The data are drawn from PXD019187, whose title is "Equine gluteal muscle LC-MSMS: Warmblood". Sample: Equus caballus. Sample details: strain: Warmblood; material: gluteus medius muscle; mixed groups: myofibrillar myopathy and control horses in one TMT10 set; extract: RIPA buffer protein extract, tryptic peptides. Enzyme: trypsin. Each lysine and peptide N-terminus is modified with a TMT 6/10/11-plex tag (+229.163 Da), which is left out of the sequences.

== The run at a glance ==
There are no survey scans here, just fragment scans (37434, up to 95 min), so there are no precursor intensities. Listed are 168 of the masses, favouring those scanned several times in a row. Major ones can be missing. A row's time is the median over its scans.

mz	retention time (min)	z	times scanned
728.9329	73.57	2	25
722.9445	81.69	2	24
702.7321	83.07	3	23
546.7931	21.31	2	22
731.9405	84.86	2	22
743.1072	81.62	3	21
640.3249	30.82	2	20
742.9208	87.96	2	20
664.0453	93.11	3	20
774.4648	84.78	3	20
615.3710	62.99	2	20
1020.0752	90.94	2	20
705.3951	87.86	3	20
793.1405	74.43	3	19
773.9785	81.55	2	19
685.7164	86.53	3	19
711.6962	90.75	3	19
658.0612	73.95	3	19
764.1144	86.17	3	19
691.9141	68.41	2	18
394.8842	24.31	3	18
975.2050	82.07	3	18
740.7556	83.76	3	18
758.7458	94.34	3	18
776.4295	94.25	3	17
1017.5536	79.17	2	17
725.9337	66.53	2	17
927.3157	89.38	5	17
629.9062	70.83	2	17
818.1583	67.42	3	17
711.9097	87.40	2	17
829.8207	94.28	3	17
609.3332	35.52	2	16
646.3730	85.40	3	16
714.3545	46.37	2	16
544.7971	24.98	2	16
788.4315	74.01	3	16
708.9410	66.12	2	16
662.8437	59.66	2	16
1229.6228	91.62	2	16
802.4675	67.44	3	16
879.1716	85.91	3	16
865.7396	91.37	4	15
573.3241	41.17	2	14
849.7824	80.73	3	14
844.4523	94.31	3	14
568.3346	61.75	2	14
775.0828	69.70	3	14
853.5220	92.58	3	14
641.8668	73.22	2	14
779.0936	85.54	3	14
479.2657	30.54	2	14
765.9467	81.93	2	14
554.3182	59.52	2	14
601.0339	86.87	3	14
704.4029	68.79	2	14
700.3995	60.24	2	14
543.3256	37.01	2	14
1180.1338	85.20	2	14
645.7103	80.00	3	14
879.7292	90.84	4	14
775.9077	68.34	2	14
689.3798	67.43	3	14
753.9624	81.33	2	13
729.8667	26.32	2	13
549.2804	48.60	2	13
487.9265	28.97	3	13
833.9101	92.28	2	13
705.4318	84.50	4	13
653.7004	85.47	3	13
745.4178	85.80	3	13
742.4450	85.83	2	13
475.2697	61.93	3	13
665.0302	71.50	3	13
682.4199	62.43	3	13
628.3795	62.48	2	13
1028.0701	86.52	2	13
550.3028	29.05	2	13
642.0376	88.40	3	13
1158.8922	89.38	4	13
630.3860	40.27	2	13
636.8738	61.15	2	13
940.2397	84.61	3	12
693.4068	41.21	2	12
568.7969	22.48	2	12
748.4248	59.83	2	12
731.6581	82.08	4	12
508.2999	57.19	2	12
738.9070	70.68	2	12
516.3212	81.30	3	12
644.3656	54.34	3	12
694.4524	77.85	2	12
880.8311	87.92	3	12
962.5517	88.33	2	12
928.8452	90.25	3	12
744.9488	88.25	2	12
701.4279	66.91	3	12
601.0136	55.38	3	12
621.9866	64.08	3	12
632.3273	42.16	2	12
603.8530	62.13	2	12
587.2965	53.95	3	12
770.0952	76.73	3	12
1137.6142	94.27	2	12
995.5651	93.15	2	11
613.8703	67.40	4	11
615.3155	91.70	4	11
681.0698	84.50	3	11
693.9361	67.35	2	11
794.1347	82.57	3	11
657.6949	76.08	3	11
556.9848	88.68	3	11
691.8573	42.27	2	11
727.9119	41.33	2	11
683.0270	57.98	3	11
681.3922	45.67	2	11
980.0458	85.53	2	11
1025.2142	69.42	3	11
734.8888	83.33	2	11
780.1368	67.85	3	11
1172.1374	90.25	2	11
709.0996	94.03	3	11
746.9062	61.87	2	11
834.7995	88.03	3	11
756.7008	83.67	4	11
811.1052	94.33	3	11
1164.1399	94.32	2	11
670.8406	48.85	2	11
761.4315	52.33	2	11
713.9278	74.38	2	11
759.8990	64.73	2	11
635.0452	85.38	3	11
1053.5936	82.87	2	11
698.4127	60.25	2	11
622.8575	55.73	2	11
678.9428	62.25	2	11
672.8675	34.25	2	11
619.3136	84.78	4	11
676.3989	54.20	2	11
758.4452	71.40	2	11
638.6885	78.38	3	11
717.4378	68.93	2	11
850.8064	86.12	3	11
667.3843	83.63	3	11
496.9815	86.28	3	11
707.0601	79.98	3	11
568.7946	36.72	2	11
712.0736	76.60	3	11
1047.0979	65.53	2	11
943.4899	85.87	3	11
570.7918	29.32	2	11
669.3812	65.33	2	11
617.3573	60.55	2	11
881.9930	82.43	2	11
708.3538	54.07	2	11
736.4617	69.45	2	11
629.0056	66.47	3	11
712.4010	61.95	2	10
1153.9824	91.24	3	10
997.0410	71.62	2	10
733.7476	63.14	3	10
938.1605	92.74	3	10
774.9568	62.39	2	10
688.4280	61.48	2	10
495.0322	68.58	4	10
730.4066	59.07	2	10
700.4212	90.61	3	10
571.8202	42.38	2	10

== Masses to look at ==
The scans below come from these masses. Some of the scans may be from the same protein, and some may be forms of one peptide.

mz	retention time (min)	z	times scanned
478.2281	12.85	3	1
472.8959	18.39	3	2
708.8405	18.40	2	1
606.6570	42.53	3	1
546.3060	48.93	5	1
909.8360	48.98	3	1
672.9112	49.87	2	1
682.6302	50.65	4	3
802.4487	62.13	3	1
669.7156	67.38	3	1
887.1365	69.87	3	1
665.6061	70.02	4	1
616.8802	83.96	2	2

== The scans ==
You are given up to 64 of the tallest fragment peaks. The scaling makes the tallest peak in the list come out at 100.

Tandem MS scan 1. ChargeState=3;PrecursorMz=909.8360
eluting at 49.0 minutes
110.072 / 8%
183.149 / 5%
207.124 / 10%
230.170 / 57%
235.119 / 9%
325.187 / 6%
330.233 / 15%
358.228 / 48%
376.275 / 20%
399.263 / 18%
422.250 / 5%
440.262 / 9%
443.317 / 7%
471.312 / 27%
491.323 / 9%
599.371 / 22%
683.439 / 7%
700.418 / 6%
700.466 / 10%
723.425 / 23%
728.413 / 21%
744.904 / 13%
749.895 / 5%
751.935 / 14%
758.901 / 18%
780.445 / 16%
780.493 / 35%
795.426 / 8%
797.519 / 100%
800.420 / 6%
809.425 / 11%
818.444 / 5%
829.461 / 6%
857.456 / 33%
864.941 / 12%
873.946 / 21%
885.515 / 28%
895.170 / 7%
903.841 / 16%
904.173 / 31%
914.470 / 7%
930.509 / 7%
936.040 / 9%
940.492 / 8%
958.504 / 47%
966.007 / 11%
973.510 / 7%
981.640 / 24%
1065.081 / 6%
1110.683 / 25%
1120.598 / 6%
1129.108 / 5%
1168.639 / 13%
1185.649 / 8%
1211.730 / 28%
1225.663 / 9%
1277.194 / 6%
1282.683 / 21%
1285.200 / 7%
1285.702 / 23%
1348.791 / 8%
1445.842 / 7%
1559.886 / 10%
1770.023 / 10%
Fragment assignments:
  376.275 y1
  700.466 y4
  797.519 y5
  399.263 y5²⁺
  981.640 y7
  491.323 y7²⁺
  1110.683 y8
  1211.730 y9
  1348.791 y10
  1445.842 y11
  723.425 y11²⁺
  751.935 y12²⁺
  1559.886 y13
  780.445 y13²⁺
  1770.023 y15
  885.515 y15²⁺
  936.040 y16²⁺
  1065.081 y18²⁺
  1129.108 y19²⁺
  1185.649 y20²⁺
  358.228 b1
  471.312 b2
  599.371 b3
  728.413 b4
  857.456 b5
  958.504 b6
  1168.639 b8
  1225.663 b9
  1282.683 b10
  758.901 b12²⁺
  809.425 b13²⁺
  873.946 b14²⁺
  966.007 b16²⁺
  683.439 y4-NH3
  780.493 y5-NH3
  1120.598 y19-NH3²⁺
  940.492 b6-H2O
  749.895 b12-H2O²⁺
  800.420 b13-H2O²⁺
  864.941 b14-H2O²⁺
  330.233 a1
  443.317 a2
  700.418 a4
  829.461 a5
  930.509 a6
  903.841 precursor-H2O³⁺
  904.173 precursor-NH3³⁺
  207.124 internal PH-CO
  235.119 internal PH
  325.187 internal PLGG
  422.250 internal PPAR
  110.072 Imm-H
  230.170 intact tag
Plausible peptides:
#1 QLQEETPLGGPHTEALPPARK: high
From: NADH dehydrogenase [ubiquinone] 1 beta subcomplex subunit 9 (NDUFB9, F7CIH7)

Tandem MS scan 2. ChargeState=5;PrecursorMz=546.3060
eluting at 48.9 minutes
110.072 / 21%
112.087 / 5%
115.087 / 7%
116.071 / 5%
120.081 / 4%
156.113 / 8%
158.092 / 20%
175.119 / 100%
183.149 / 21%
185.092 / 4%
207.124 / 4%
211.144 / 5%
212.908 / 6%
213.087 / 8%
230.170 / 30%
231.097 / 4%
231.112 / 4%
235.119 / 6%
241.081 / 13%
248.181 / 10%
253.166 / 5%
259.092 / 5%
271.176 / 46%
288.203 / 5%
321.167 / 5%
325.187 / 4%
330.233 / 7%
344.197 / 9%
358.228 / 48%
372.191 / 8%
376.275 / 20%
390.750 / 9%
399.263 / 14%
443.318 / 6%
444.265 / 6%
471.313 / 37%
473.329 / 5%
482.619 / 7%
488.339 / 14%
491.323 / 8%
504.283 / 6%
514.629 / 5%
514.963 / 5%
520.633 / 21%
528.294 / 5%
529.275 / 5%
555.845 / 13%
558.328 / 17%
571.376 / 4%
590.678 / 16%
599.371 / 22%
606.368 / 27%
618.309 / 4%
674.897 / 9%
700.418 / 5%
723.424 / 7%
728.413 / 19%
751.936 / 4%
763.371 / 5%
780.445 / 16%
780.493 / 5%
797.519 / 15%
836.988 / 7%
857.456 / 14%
The same neutral mass as scan 1, in a different charge state and at about the same time. Shared peaks include scan 1's b5, y1, y5, y5²⁺, y7²⁺, y11²⁺, y12²⁺ and y13²⁺.
Fragment assignments:
  376.275 y1
  797.519 y5
  399.263 y5²⁺
  491.323 y7²⁺
  555.845 y8²⁺
  606.368 y9²⁺
  674.897 y10²⁺
  723.424 y11²⁺
  482.619 y11³⁺
  751.936 y12²⁺
  780.445 y13²⁺
  520.633 y13³⁺
  836.988 y14²⁺
  558.328 y14³⁺
  590.678 y15³⁺
  358.228 b1
  471.313 b2
  599.371 b3
  728.413 b4
  857.456 b5
  780.493 y5-NH3
  390.750 y5-NH3²⁺
  330.233 a1
  443.318 a2
  571.376 a3
  700.418 a4
  183.149 internal PL-CO
  207.124 internal PH-CO
  211.144 internal PL
  213.087 internal ET-H2O
  231.097 internal ET
  235.119 internal PH
  241.081 internal EE-H2O
  259.092 internal EE
  325.187 internal PLGG
  110.072 Imm-H
  112.087 Imm-R-NH3
  230.170 intact tag
Plausible peptides:
#1 QLQEETPLGGPHTEALPPARK: high
From: NADH dehydrogenase [ubiquinone] 1 beta subcomplex subunit 9 (NDUFB9, F7CIH7)

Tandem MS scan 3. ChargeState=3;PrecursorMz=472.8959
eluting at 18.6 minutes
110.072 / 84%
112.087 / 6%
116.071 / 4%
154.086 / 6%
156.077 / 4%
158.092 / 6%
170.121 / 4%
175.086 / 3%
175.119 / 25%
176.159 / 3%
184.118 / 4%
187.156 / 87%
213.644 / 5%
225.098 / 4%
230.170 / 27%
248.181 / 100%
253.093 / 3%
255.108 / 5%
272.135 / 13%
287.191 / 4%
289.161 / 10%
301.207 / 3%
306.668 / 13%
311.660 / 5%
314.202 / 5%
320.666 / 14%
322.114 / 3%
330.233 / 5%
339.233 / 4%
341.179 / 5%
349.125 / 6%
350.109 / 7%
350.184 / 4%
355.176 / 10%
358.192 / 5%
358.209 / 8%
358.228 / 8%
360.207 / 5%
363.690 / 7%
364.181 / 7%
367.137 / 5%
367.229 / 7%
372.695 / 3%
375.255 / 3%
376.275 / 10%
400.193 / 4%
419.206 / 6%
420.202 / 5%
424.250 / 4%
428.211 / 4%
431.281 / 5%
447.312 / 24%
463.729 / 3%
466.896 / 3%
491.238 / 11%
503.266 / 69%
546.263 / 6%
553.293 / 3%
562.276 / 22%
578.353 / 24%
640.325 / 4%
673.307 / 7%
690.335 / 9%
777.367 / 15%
Fragment assignments:
  175.119 y1
  289.161 y2
  420.202 y3
  491.238 y4
  562.276 y5
  690.335 y6
  777.367 y7
  301.207 b1
  503.266 b3
  640.325 b4
  320.666 b4²⁺
  364.181 b5²⁺
  428.211 b6²⁺
  463.729 b7²⁺
  158.092 y1-NH3
  272.135 y2-NH3
  673.307 y6-NH3
  311.660 b4-H2O²⁺
  355.176 b5-H2O²⁺
  419.206 b6-H2O²⁺
  466.896 precursor-H2O³⁺
  225.098 internal HS
  253.093 internal DH
  110.072 Imm-H
  112.087 Imm-R-NH3
  230.170 intact tag
Plausible peptides:
#1 ASDHSQAAMNR: high
From: Alanine aminotransferase 1 (PPP1R16A, F6ZQJ8)

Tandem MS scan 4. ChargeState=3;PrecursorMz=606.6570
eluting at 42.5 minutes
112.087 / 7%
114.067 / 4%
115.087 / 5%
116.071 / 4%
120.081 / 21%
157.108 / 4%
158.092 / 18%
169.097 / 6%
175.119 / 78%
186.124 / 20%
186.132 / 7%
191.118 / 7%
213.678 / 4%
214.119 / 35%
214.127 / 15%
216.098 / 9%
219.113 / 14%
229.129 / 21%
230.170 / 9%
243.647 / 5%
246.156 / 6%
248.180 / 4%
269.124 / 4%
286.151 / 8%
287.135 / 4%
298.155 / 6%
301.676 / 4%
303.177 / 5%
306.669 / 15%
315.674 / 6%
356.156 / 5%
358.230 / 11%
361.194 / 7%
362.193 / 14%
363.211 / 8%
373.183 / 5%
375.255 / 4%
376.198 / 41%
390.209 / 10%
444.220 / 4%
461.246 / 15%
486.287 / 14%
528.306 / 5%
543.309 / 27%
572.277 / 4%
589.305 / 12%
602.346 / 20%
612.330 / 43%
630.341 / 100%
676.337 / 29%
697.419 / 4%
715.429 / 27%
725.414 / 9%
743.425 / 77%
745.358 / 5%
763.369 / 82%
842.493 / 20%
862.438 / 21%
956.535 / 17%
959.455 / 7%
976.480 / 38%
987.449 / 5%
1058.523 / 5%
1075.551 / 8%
Fragment assignments:
  175.119 y1
  303.177 y2
  390.209 y3
  461.246 y4
  589.305 y5
  676.337 y6
  763.369 y7
  862.438 y8
  976.480 y9
  1075.551 y10
  358.230 b2
  486.287 b3
  543.309 b4
  630.341 b5
  743.425 b6
  842.493 b7
  956.535 b8
  157.108 y1-H2O
  158.092 y1-NH3
  286.151 y2-NH3
  373.183 y3-NH3
  444.220 y4-NH3
  572.277 y5-NH3
  745.358 y7-H2O
  959.455 y9-NH3
  1058.523 y10-NH3
  612.330 b5-H2O
  725.414 b6-H2O
  602.346 a5
  715.429 a6
  186.124 internal VN-CO
  214.119 internal VN
  216.098 internal SQ
  269.124 internal SQA-H2O
  287.135 internal SQA
  112.087 Imm-R-NH3
  230.170 intact tag
Plausible peptides:
#1 GAQGSIVNVSSQASQR: high
From: L-xylulose reductase (DCXR, F6ZAZ2)

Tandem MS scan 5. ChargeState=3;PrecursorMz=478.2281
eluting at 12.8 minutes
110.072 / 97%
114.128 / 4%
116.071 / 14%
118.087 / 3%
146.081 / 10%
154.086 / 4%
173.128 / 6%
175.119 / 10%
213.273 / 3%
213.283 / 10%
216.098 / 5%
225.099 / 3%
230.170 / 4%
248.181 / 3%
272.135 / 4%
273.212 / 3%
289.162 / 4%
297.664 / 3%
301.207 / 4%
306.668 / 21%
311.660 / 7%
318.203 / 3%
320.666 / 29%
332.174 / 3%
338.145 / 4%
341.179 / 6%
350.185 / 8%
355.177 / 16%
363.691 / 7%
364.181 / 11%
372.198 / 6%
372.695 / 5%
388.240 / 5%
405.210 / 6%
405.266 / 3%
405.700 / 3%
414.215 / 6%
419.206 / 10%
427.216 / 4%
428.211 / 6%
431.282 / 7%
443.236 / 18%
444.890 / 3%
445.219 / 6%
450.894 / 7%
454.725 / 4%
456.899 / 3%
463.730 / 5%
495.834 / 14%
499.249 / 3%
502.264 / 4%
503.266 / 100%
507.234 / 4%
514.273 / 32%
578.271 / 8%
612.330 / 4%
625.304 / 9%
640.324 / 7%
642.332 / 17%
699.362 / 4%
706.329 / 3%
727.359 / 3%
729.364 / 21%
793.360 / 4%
Against scan 3, this peptide measures about 16.00 Da heavier. Recurring here: scan 3's b3, b4, b4²⁺, b5²⁺, b6²⁺, b7²⁺, y1 and y2. Moved by the same mass: scan 3's y4 to 507.234, y5 to 578.271, y6 to 706.329, y7 to 793.360.
Fragment assignments:
  175.119 y1
  289.162 y2
  507.234 y4
  578.271 y5
  706.329 y6
  793.360 y7
  301.207 b1
  388.240 b2
  503.266 b3
  640.324 b4
  320.666 b4²⁺
  727.359 b5
  364.181 b5²⁺
  428.211 b6²⁺
  463.730 b7²⁺
  499.249 b8²⁺
  272.135 y2-NH3
  372.198 y3-CH4SO
  443.236 y4-CH4SO
  514.273 y5-CH4SO
  642.332 y6-CH4SO
  729.364 y7-CH4SO
  311.660 b4-H2O²⁺
  355.177 b5-H2O²⁺
  419.206 b6-H2O²⁺
  454.725 b7-H2O²⁺
  273.212 a1
  612.330 a4
  699.362 a5
  456.899 precursor-CH4SO³⁺
  216.098 internal SQ
  225.099 internal HS
  110.072 Imm-H
  230.170 intact tag
Plausible peptides:
#1 ASDHSQAAM[Oxidation]NR: high
From: Alanine aminotransferase 1 (PPP1R16A, F6ZQJ8)

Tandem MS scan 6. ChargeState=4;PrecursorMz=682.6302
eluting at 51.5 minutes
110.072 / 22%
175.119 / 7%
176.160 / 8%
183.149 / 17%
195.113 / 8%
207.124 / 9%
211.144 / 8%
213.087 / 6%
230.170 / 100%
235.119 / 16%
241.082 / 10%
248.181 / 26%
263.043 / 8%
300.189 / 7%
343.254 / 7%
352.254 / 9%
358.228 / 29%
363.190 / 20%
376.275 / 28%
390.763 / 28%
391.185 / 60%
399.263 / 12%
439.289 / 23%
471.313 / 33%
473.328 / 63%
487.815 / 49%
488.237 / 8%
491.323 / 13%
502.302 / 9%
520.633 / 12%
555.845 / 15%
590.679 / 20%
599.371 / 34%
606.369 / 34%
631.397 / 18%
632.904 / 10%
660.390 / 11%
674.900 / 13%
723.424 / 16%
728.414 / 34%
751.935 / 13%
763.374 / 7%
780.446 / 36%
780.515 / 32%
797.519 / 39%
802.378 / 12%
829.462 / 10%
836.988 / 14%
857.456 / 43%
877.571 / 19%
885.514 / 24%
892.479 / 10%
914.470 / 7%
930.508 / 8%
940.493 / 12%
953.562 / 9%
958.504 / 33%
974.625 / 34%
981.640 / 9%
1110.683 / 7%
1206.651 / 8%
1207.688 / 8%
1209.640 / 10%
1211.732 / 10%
The same neutral mass as scan 2, at another charge, but 3 min later. Recurring here: scan 2's y9²⁺, y10²⁺, y11²⁺, y12²⁺, y13²⁺, y13³⁺, y14²⁺ and y15³⁺.
Fragment assignments:
  376.275 y1
  797.519 y5
  399.263 y5²⁺
  981.640 y7
  491.323 y7²⁺
  1110.683 y8
  555.845 y8²⁺
  1211.732 y9
  606.369 y9²⁺
  674.900 y10²⁺
  723.424 y11²⁺
  751.935 y12²⁺
  780.446 y13²⁺
  520.633 y13³⁺
  836.988 y14²⁺
  885.514 y15²⁺
  590.679 y15³⁺
  358.228 b1
  471.313 b2
  599.371 b3
  728.414 b4
  857.456 b5
  958.504 b6
  940.493 b6-H2O
  829.462 a5
  930.508 a6
  183.149 internal PL-CO
  195.113 internal PP
  207.124 internal PH-CO
  211.144 internal PL
  235.119 internal PH
  110.072 Imm-H
  230.170 intact tag
Plausible peptides:
#1 QLQEETPLGGPHTEALPPARK: high
From: NADH dehydrogenase [ubiquinone] 1 beta subcomplex subunit 9 (NDUFB9, F7CIH7)

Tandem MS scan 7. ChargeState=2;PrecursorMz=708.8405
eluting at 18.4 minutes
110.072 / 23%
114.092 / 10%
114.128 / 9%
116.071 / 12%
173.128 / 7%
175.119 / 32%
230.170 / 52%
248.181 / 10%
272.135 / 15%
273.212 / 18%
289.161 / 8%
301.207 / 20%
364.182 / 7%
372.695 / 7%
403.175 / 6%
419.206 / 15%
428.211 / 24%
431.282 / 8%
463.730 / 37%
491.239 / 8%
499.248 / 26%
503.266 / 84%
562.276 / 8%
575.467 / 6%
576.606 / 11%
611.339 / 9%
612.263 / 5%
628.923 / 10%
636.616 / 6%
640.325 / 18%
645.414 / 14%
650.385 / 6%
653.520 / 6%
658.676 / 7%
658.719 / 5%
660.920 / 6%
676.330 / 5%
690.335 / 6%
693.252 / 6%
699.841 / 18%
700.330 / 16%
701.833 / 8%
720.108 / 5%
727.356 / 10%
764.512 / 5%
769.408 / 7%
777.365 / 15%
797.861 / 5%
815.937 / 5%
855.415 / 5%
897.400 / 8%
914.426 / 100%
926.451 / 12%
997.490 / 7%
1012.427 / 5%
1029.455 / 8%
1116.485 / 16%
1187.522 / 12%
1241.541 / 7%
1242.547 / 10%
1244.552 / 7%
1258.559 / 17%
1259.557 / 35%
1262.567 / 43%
Same neutral mass as scan 3, at another charge and at about the same time. Recurring here: that scan's b6²⁺, b7²⁺, y1, y2, y4, y5, y6 and y7.
Fragment assignments:
  175.119 y1
  289.161 y2
  491.239 y4
  562.276 y5
  690.335 y6
  777.365 y7
  914.426 y8
  1029.455 y9
  1116.485 y10
  301.207 b1
  503.266 b3
  640.325 b4
  727.356 b5
  364.182 b5²⁺
  855.415 b6
  428.211 b6²⁺
  926.451 b7
  463.730 b7²⁺
  997.490 b8
  499.248 b8²⁺
  272.135 y2-NH3
  403.175 y3-NH3
  897.400 y8-NH3
  1012.427 y9-NH3
  419.206 b6-H2O²⁺
  273.212 a1
  699.841 precursor-H2O²⁺
  700.330 precursor-NH3²⁺
  110.072 Imm-H
  230.170 intact tag
Plausible peptides:
#1 ASDHSQAAMNR: high
From: Alanine aminotransferase 1 (PPP1R16A, F6ZQJ8)

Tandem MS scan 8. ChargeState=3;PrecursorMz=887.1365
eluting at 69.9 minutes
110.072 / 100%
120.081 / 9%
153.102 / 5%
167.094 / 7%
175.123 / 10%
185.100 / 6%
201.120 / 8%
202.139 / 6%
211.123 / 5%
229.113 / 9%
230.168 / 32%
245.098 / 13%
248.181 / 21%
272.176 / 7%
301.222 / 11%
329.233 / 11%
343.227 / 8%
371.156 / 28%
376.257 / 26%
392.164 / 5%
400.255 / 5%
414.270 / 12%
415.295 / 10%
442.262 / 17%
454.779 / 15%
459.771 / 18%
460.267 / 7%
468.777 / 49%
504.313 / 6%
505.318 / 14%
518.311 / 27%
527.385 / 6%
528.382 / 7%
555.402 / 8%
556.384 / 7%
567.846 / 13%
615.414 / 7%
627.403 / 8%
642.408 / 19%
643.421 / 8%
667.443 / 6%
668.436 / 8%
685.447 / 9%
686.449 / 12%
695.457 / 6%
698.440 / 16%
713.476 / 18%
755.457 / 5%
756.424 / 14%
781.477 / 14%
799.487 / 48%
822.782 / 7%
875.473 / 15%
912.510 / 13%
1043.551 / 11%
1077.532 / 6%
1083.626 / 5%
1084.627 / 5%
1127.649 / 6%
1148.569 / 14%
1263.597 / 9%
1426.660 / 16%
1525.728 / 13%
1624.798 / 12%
Fragment assignments:
  875.473 y8
  1077.532 y10
  1148.569 y11
  1263.597 y12
  1426.660 y13
  1525.728 y14
  1624.798 y15
  627.403 b5
  698.440 b6
  799.487 b7
  468.777 b8²⁺
  518.311 b9²⁺
  567.846 b10²⁺
  756.424 b13²⁺
  781.477 b7-H2O
  459.771 b8-H2O²⁺
  110.072 Imm-H
  230.168 intact tag
  460.267 b8-H2O²⁺+i
Plausible peptides:
#1 LGVGAATHVVVYDASDQGLYAAPR: high
From: Sulfurtransferase (MPST, A0A3Q2HSL2)

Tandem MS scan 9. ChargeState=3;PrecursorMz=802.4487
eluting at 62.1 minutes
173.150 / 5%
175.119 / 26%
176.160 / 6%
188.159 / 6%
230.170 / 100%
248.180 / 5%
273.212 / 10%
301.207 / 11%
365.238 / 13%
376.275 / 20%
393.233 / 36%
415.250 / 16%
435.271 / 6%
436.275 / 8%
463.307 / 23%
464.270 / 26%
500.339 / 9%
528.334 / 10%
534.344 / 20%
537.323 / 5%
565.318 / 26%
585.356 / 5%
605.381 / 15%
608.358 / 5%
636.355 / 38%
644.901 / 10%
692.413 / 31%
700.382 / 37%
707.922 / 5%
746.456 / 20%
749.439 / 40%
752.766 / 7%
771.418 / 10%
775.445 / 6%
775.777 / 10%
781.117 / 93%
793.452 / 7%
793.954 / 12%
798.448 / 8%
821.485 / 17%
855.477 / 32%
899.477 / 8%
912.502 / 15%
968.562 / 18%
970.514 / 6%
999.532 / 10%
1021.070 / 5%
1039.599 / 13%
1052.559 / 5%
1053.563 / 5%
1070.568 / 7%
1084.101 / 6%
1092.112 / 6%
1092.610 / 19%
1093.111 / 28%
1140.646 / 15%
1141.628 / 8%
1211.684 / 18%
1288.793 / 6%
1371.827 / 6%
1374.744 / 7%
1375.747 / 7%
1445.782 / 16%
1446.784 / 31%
Fragment assignments:
  175.119 y1
  435.271 y3
  746.456 y6
  1288.793 y9
  644.901 y9²⁺
  301.207 b1
  415.250 b2
  528.334 b3
  585.356 b4
  700.382 b5
  771.418 b6
  899.477 b7
  970.514 b8
  1371.827 y10-CH4SO
  1053.563 b9-CH4SO
  273.212 a1
  500.339 a3
  781.117 precursor-CH4SO³⁺
  230.170 intact tag
Plausible peptides:
#1 ANIGDAQAM[Oxidation]GQKPITFLR: high
From: Alanine aminotransferase 1 (PPP1R16A, F6ZQJ8)
Probable co-eluting peptide: YATALYSAASK (2+), giving y1 376.275, y2 463.307, b2 464.270, y3 534.344, b3 565.318, y4 605.381, b4 636.355, y5 692.413, b5 749.439, y6 855.477, b6 912.502, y7 968.562, b7 999.532, y8 1039.599, b8 1070.568, y9 1140.646, y10 1211.684

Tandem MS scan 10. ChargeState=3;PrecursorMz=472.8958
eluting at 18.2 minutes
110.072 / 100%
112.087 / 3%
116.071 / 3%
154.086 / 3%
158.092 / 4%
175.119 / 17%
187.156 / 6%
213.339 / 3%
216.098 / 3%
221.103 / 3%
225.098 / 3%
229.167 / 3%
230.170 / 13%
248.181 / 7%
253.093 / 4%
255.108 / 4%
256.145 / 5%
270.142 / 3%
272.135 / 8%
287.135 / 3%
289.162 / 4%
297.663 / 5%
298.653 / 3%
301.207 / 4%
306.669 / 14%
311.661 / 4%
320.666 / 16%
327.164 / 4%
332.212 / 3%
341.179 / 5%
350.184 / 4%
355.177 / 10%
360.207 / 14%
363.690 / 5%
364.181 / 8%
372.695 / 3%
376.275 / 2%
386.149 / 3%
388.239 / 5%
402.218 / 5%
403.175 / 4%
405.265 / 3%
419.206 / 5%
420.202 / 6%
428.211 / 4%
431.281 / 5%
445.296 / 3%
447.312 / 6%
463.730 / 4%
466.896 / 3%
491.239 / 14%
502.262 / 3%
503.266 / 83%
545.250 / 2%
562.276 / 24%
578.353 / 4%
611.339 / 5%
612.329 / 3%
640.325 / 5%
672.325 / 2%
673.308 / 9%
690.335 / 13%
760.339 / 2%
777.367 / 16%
Same precursor as scan 3 and at about the same time. Recurring here: that scan's b7²⁺, y1, y2, y3, y4, y5, y6 and y7.
Fragment assignments:
  175.119 y1
  289.162 y2
  420.202 y3
  491.239 y4
  562.276 y5
  690.335 y6
  777.367 y7
  301.207 b1
  388.239 b2
  503.266 b3
  640.325 b4
  320.666 b4²⁺
  364.181 b5²⁺
  428.211 b6²⁺
  463.730 b7²⁺
  158.092 y1-NH3
  272.135 y2-NH3
  403.175 y3-NH3
  545.250 y5-NH3
  673.308 y6-NH3
  760.339 y7-NH3
  311.661 b4-H2O²⁺
  355.177 b5-H2O²⁺
  419.206 b6-H2O²⁺
  612.329 a4
  466.896 precursor-H2O³⁺
  216.098 internal SQ
  225.098 internal HS
  253.093 internal DH
  287.135 internal SQA
  110.072 Imm-H
  112.087 Imm-R-NH3
  230.170 intact tag
Plausible peptides:
#1 ASDHSQAAMNR: high
From: Alanine aminotransferase 1 (PPP1R16A, F6ZQJ8)

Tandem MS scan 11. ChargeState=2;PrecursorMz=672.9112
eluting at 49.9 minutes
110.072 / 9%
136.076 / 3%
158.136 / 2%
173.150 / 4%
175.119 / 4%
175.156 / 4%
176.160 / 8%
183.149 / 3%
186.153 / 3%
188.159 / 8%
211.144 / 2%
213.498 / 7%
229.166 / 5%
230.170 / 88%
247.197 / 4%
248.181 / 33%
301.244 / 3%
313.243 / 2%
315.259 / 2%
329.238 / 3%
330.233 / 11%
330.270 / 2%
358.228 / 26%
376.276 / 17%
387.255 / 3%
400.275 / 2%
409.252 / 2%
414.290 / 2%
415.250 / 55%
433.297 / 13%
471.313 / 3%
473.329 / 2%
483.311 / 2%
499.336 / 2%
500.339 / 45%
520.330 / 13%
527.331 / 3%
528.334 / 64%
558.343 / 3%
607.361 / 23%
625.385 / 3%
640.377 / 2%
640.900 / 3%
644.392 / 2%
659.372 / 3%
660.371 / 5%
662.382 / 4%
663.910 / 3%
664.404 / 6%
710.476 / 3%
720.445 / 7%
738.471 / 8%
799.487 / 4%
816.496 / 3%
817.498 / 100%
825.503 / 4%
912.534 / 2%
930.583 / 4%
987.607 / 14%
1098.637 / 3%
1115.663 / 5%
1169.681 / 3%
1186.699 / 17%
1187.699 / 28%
Fragment assignments:
  376.276 y1
  433.297 y2
  520.330 y3
  607.361 y4
  720.445 y5
  817.498 y6
  409.252 y6²⁺
  930.583 y7
  987.607 y8
  358.228 b1
  415.250 b2
  528.334 b3
  625.385 b4
  738.471 b5
  825.503 b6
  912.534 b7
  799.487 y6-H2O
  330.233 a1
  387.255 a2
  500.339 a3
  710.476 a5
  663.910 precursor-H2O²⁺
  664.404 precursor-NH3²⁺
  183.149 internal LP-CO
  211.144 internal LP
  230.170 intact tag
Plausible peptides:
#1 QGLPLSSGK: high
From: Sulfurtransferase (MPST, A0A3Q2HSL2)

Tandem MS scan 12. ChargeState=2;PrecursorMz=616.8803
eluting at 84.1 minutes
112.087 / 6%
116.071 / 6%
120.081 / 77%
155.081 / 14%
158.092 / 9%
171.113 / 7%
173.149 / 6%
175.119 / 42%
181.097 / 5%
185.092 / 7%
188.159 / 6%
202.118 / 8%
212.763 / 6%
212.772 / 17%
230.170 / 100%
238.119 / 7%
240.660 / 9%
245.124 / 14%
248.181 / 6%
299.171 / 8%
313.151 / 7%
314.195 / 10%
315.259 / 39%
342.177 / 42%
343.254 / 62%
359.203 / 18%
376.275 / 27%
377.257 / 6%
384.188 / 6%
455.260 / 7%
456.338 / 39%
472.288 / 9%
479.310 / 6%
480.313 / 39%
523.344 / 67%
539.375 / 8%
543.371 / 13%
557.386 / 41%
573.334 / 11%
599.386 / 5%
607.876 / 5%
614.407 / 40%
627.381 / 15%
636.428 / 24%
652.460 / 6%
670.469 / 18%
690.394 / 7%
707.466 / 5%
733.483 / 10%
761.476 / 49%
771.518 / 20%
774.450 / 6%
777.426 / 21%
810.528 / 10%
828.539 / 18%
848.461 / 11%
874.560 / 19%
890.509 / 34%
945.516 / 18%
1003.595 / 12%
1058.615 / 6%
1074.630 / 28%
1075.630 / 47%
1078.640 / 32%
Fragment assignments:
  175.119 y1
  359.203 y3
  472.288 y4
  690.394 y6
  777.426 y7
  890.509 y8
  343.254 b1
  456.338 b2
  543.371 b3
  614.407 b4
  761.476 b5
  874.560 b6
  158.092 y1-NH3
  245.124 y2-NH3
  342.177 y3-NH3
  455.260 y4-NH3
  315.259 a1
  733.483 a5
  607.876 precursor-H2O²⁺
  185.092 internal PS
  112.087 Imm-R-NH3
  120.081 Imm-F
  230.170 intact tag
Plausible peptides:
#1 LLSAFLPSR: high
From: 1-acylglycerol-3-phosphate O-acyltransferase 5 (AGPAT5, F6VGH5)
Probable co-eluting peptide: IITLTGPTNAIFK (3+), giving y1 376.275, y2 523.344, b3 557.386, y3 636.428, b4 670.469, y4 707.466, b5 771.518, b6 828.539

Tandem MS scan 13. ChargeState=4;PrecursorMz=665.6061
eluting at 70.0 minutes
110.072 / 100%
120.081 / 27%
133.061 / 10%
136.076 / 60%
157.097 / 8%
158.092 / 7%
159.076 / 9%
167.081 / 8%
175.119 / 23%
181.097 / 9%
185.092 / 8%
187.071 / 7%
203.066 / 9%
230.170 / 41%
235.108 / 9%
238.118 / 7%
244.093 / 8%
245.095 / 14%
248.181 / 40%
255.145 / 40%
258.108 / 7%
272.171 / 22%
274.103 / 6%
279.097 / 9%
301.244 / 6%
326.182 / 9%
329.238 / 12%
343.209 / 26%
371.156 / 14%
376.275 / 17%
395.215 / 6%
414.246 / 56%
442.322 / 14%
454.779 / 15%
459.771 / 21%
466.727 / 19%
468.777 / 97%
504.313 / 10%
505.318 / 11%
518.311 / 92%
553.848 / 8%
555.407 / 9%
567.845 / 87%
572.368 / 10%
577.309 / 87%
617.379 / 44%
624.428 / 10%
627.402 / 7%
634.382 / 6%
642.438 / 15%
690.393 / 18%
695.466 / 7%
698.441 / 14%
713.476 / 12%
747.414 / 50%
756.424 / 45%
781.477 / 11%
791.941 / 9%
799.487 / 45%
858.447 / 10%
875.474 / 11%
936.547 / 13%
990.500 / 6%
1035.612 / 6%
Same neutral mass as scan 8, in a different charge state and at about the same time. Shared peaks include scan 8's b5, b6, b7, b8²⁺, b9²⁺, b10²⁺, b13²⁺ and y8.
Fragment assignments:
  175.119 y1
  272.171 y2
  343.209 y3
  414.246 y4
  577.309 y5
  690.393 y6
  747.414 y7
  875.474 y8
  990.500 y9
  627.402 b5
  698.441 b6
  799.487 b7
  936.547 b8
  468.777 b8²⁺
  1035.612 b9
  518.311 b9²⁺
  567.845 b10²⁺
  617.379 b11²⁺
  756.424 b13²⁺
  791.941 b14²⁺
  158.092 y1-NH3
  255.145 y2-NH3
  326.182 y3-NH3
  858.447 y8-NH3
  781.477 b7-H2O
  459.771 b8-H2O²⁺
  157.097 internal GV
  159.076 internal AS
  187.071 internal DA
  203.066 internal SD
  235.108 internal YA
  244.093 internal DQ
  274.103 internal DAS
  279.097 internal YD
  110.072 Imm-H
  136.076 Imm-Y
  230.170 intact tag
Plausible peptides:
#1 LGVGAATHVVVYDASDQGLYAAPR: high
From: Sulfurtransferase (MPST, A0A3Q2HSL2)

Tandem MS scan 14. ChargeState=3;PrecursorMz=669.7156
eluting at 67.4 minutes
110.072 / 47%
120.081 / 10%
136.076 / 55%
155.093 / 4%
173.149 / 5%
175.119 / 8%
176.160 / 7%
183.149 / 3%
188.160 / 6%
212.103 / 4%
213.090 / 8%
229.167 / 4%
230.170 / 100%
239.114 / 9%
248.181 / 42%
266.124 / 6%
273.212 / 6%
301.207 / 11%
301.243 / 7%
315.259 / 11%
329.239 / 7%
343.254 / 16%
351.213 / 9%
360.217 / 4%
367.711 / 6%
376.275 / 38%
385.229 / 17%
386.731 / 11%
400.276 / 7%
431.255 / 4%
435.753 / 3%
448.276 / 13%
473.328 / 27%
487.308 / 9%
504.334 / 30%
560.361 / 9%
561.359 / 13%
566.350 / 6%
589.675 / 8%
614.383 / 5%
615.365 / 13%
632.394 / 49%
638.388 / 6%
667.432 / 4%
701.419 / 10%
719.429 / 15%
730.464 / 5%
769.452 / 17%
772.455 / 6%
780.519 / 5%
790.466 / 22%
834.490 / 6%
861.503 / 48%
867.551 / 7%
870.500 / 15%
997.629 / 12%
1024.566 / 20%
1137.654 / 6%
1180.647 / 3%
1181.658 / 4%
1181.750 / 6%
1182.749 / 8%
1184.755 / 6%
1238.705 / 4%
Fragment assignments:
  376.275 y1
  504.334 y2
  769.452 y4
  385.229 y4²⁺
  870.500 y5
  435.753 y5²⁺
  301.207 b1
  448.276 b2
  561.359 b3
  632.394 b4
  719.429 b5
  790.466 b6
  861.503 b7
  1024.566 b8
  1137.654 b9
  1238.705 b10
  487.308 y2-NH3
  615.365 y3-NH3
  614.383 b4-H2O
  701.419 b5-H2O
  772.455 b6-H2O
  273.212 a1
  239.114 internal TH
  266.124 internal HQ
  110.072 Imm-H
  120.081 Imm-F
  136.076 Imm-Y
  230.170 intact tag
Plausible peptides:
#1 AFLASAAYLTHQQK: high
From: NADH dehydrogenase [ubiquinone] 1 beta subcomplex subunit 9 (NDUFB9, F7CIH7)

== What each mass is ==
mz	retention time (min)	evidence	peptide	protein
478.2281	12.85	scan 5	ASDHSQAAM[Oxidation]NR	PPP1R16A
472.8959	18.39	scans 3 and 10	ASDHSQAAMNR	PPP1R16A
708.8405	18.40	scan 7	ASDHSQAAMNR	PPP1R16A
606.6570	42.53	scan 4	GAQGSIVNVSSQASQR	DCXR
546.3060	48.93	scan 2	QLQEETPLGGPHTEALPPARK	NDUFB9
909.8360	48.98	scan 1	QLQEETPLGGPHTEALPPARK	NDUFB9
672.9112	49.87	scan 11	QGLPLSSGK	MPST
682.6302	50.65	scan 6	QLQEETPLGGPHTEALPPARK	NDUFB9
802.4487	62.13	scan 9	ANIGDAQAM[Oxidation]GQKPITFLR	PPP1R16A
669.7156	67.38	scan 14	AFLASAAYLTHQQK	NDUFB9
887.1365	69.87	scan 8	LGVGAATHVVVYDASDQGLYAAPR	MPST
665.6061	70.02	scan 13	LGVGAATHVVVYDASDQGLYAAPR	MPST
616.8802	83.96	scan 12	LLSAFLPSR	AGPAT5

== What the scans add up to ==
- Scans 1, 2, 6 and 14: 2 peptides of NADH dehydrogenase [ubiquinone] 1 beta subcomplex subunit 9 (NDUFB9, F7CIH7). These scans cover residues 2-15 and 139-159 of its 179 residues.
- Scans 3, 5, 7, 9 and 10: 2 peptides of Alanine aminotransferase 1 (PPP1R16A, F6ZQJ8). These scans cover residues 5-15 and 66-83 of its 368 residues.
- Scans 8, 11 and 13: 2 peptides of Sulfurtransferase (MPST, A0A3Q2HSL2). These scans cover residues 368-391 and 417-425 of its 576 residues.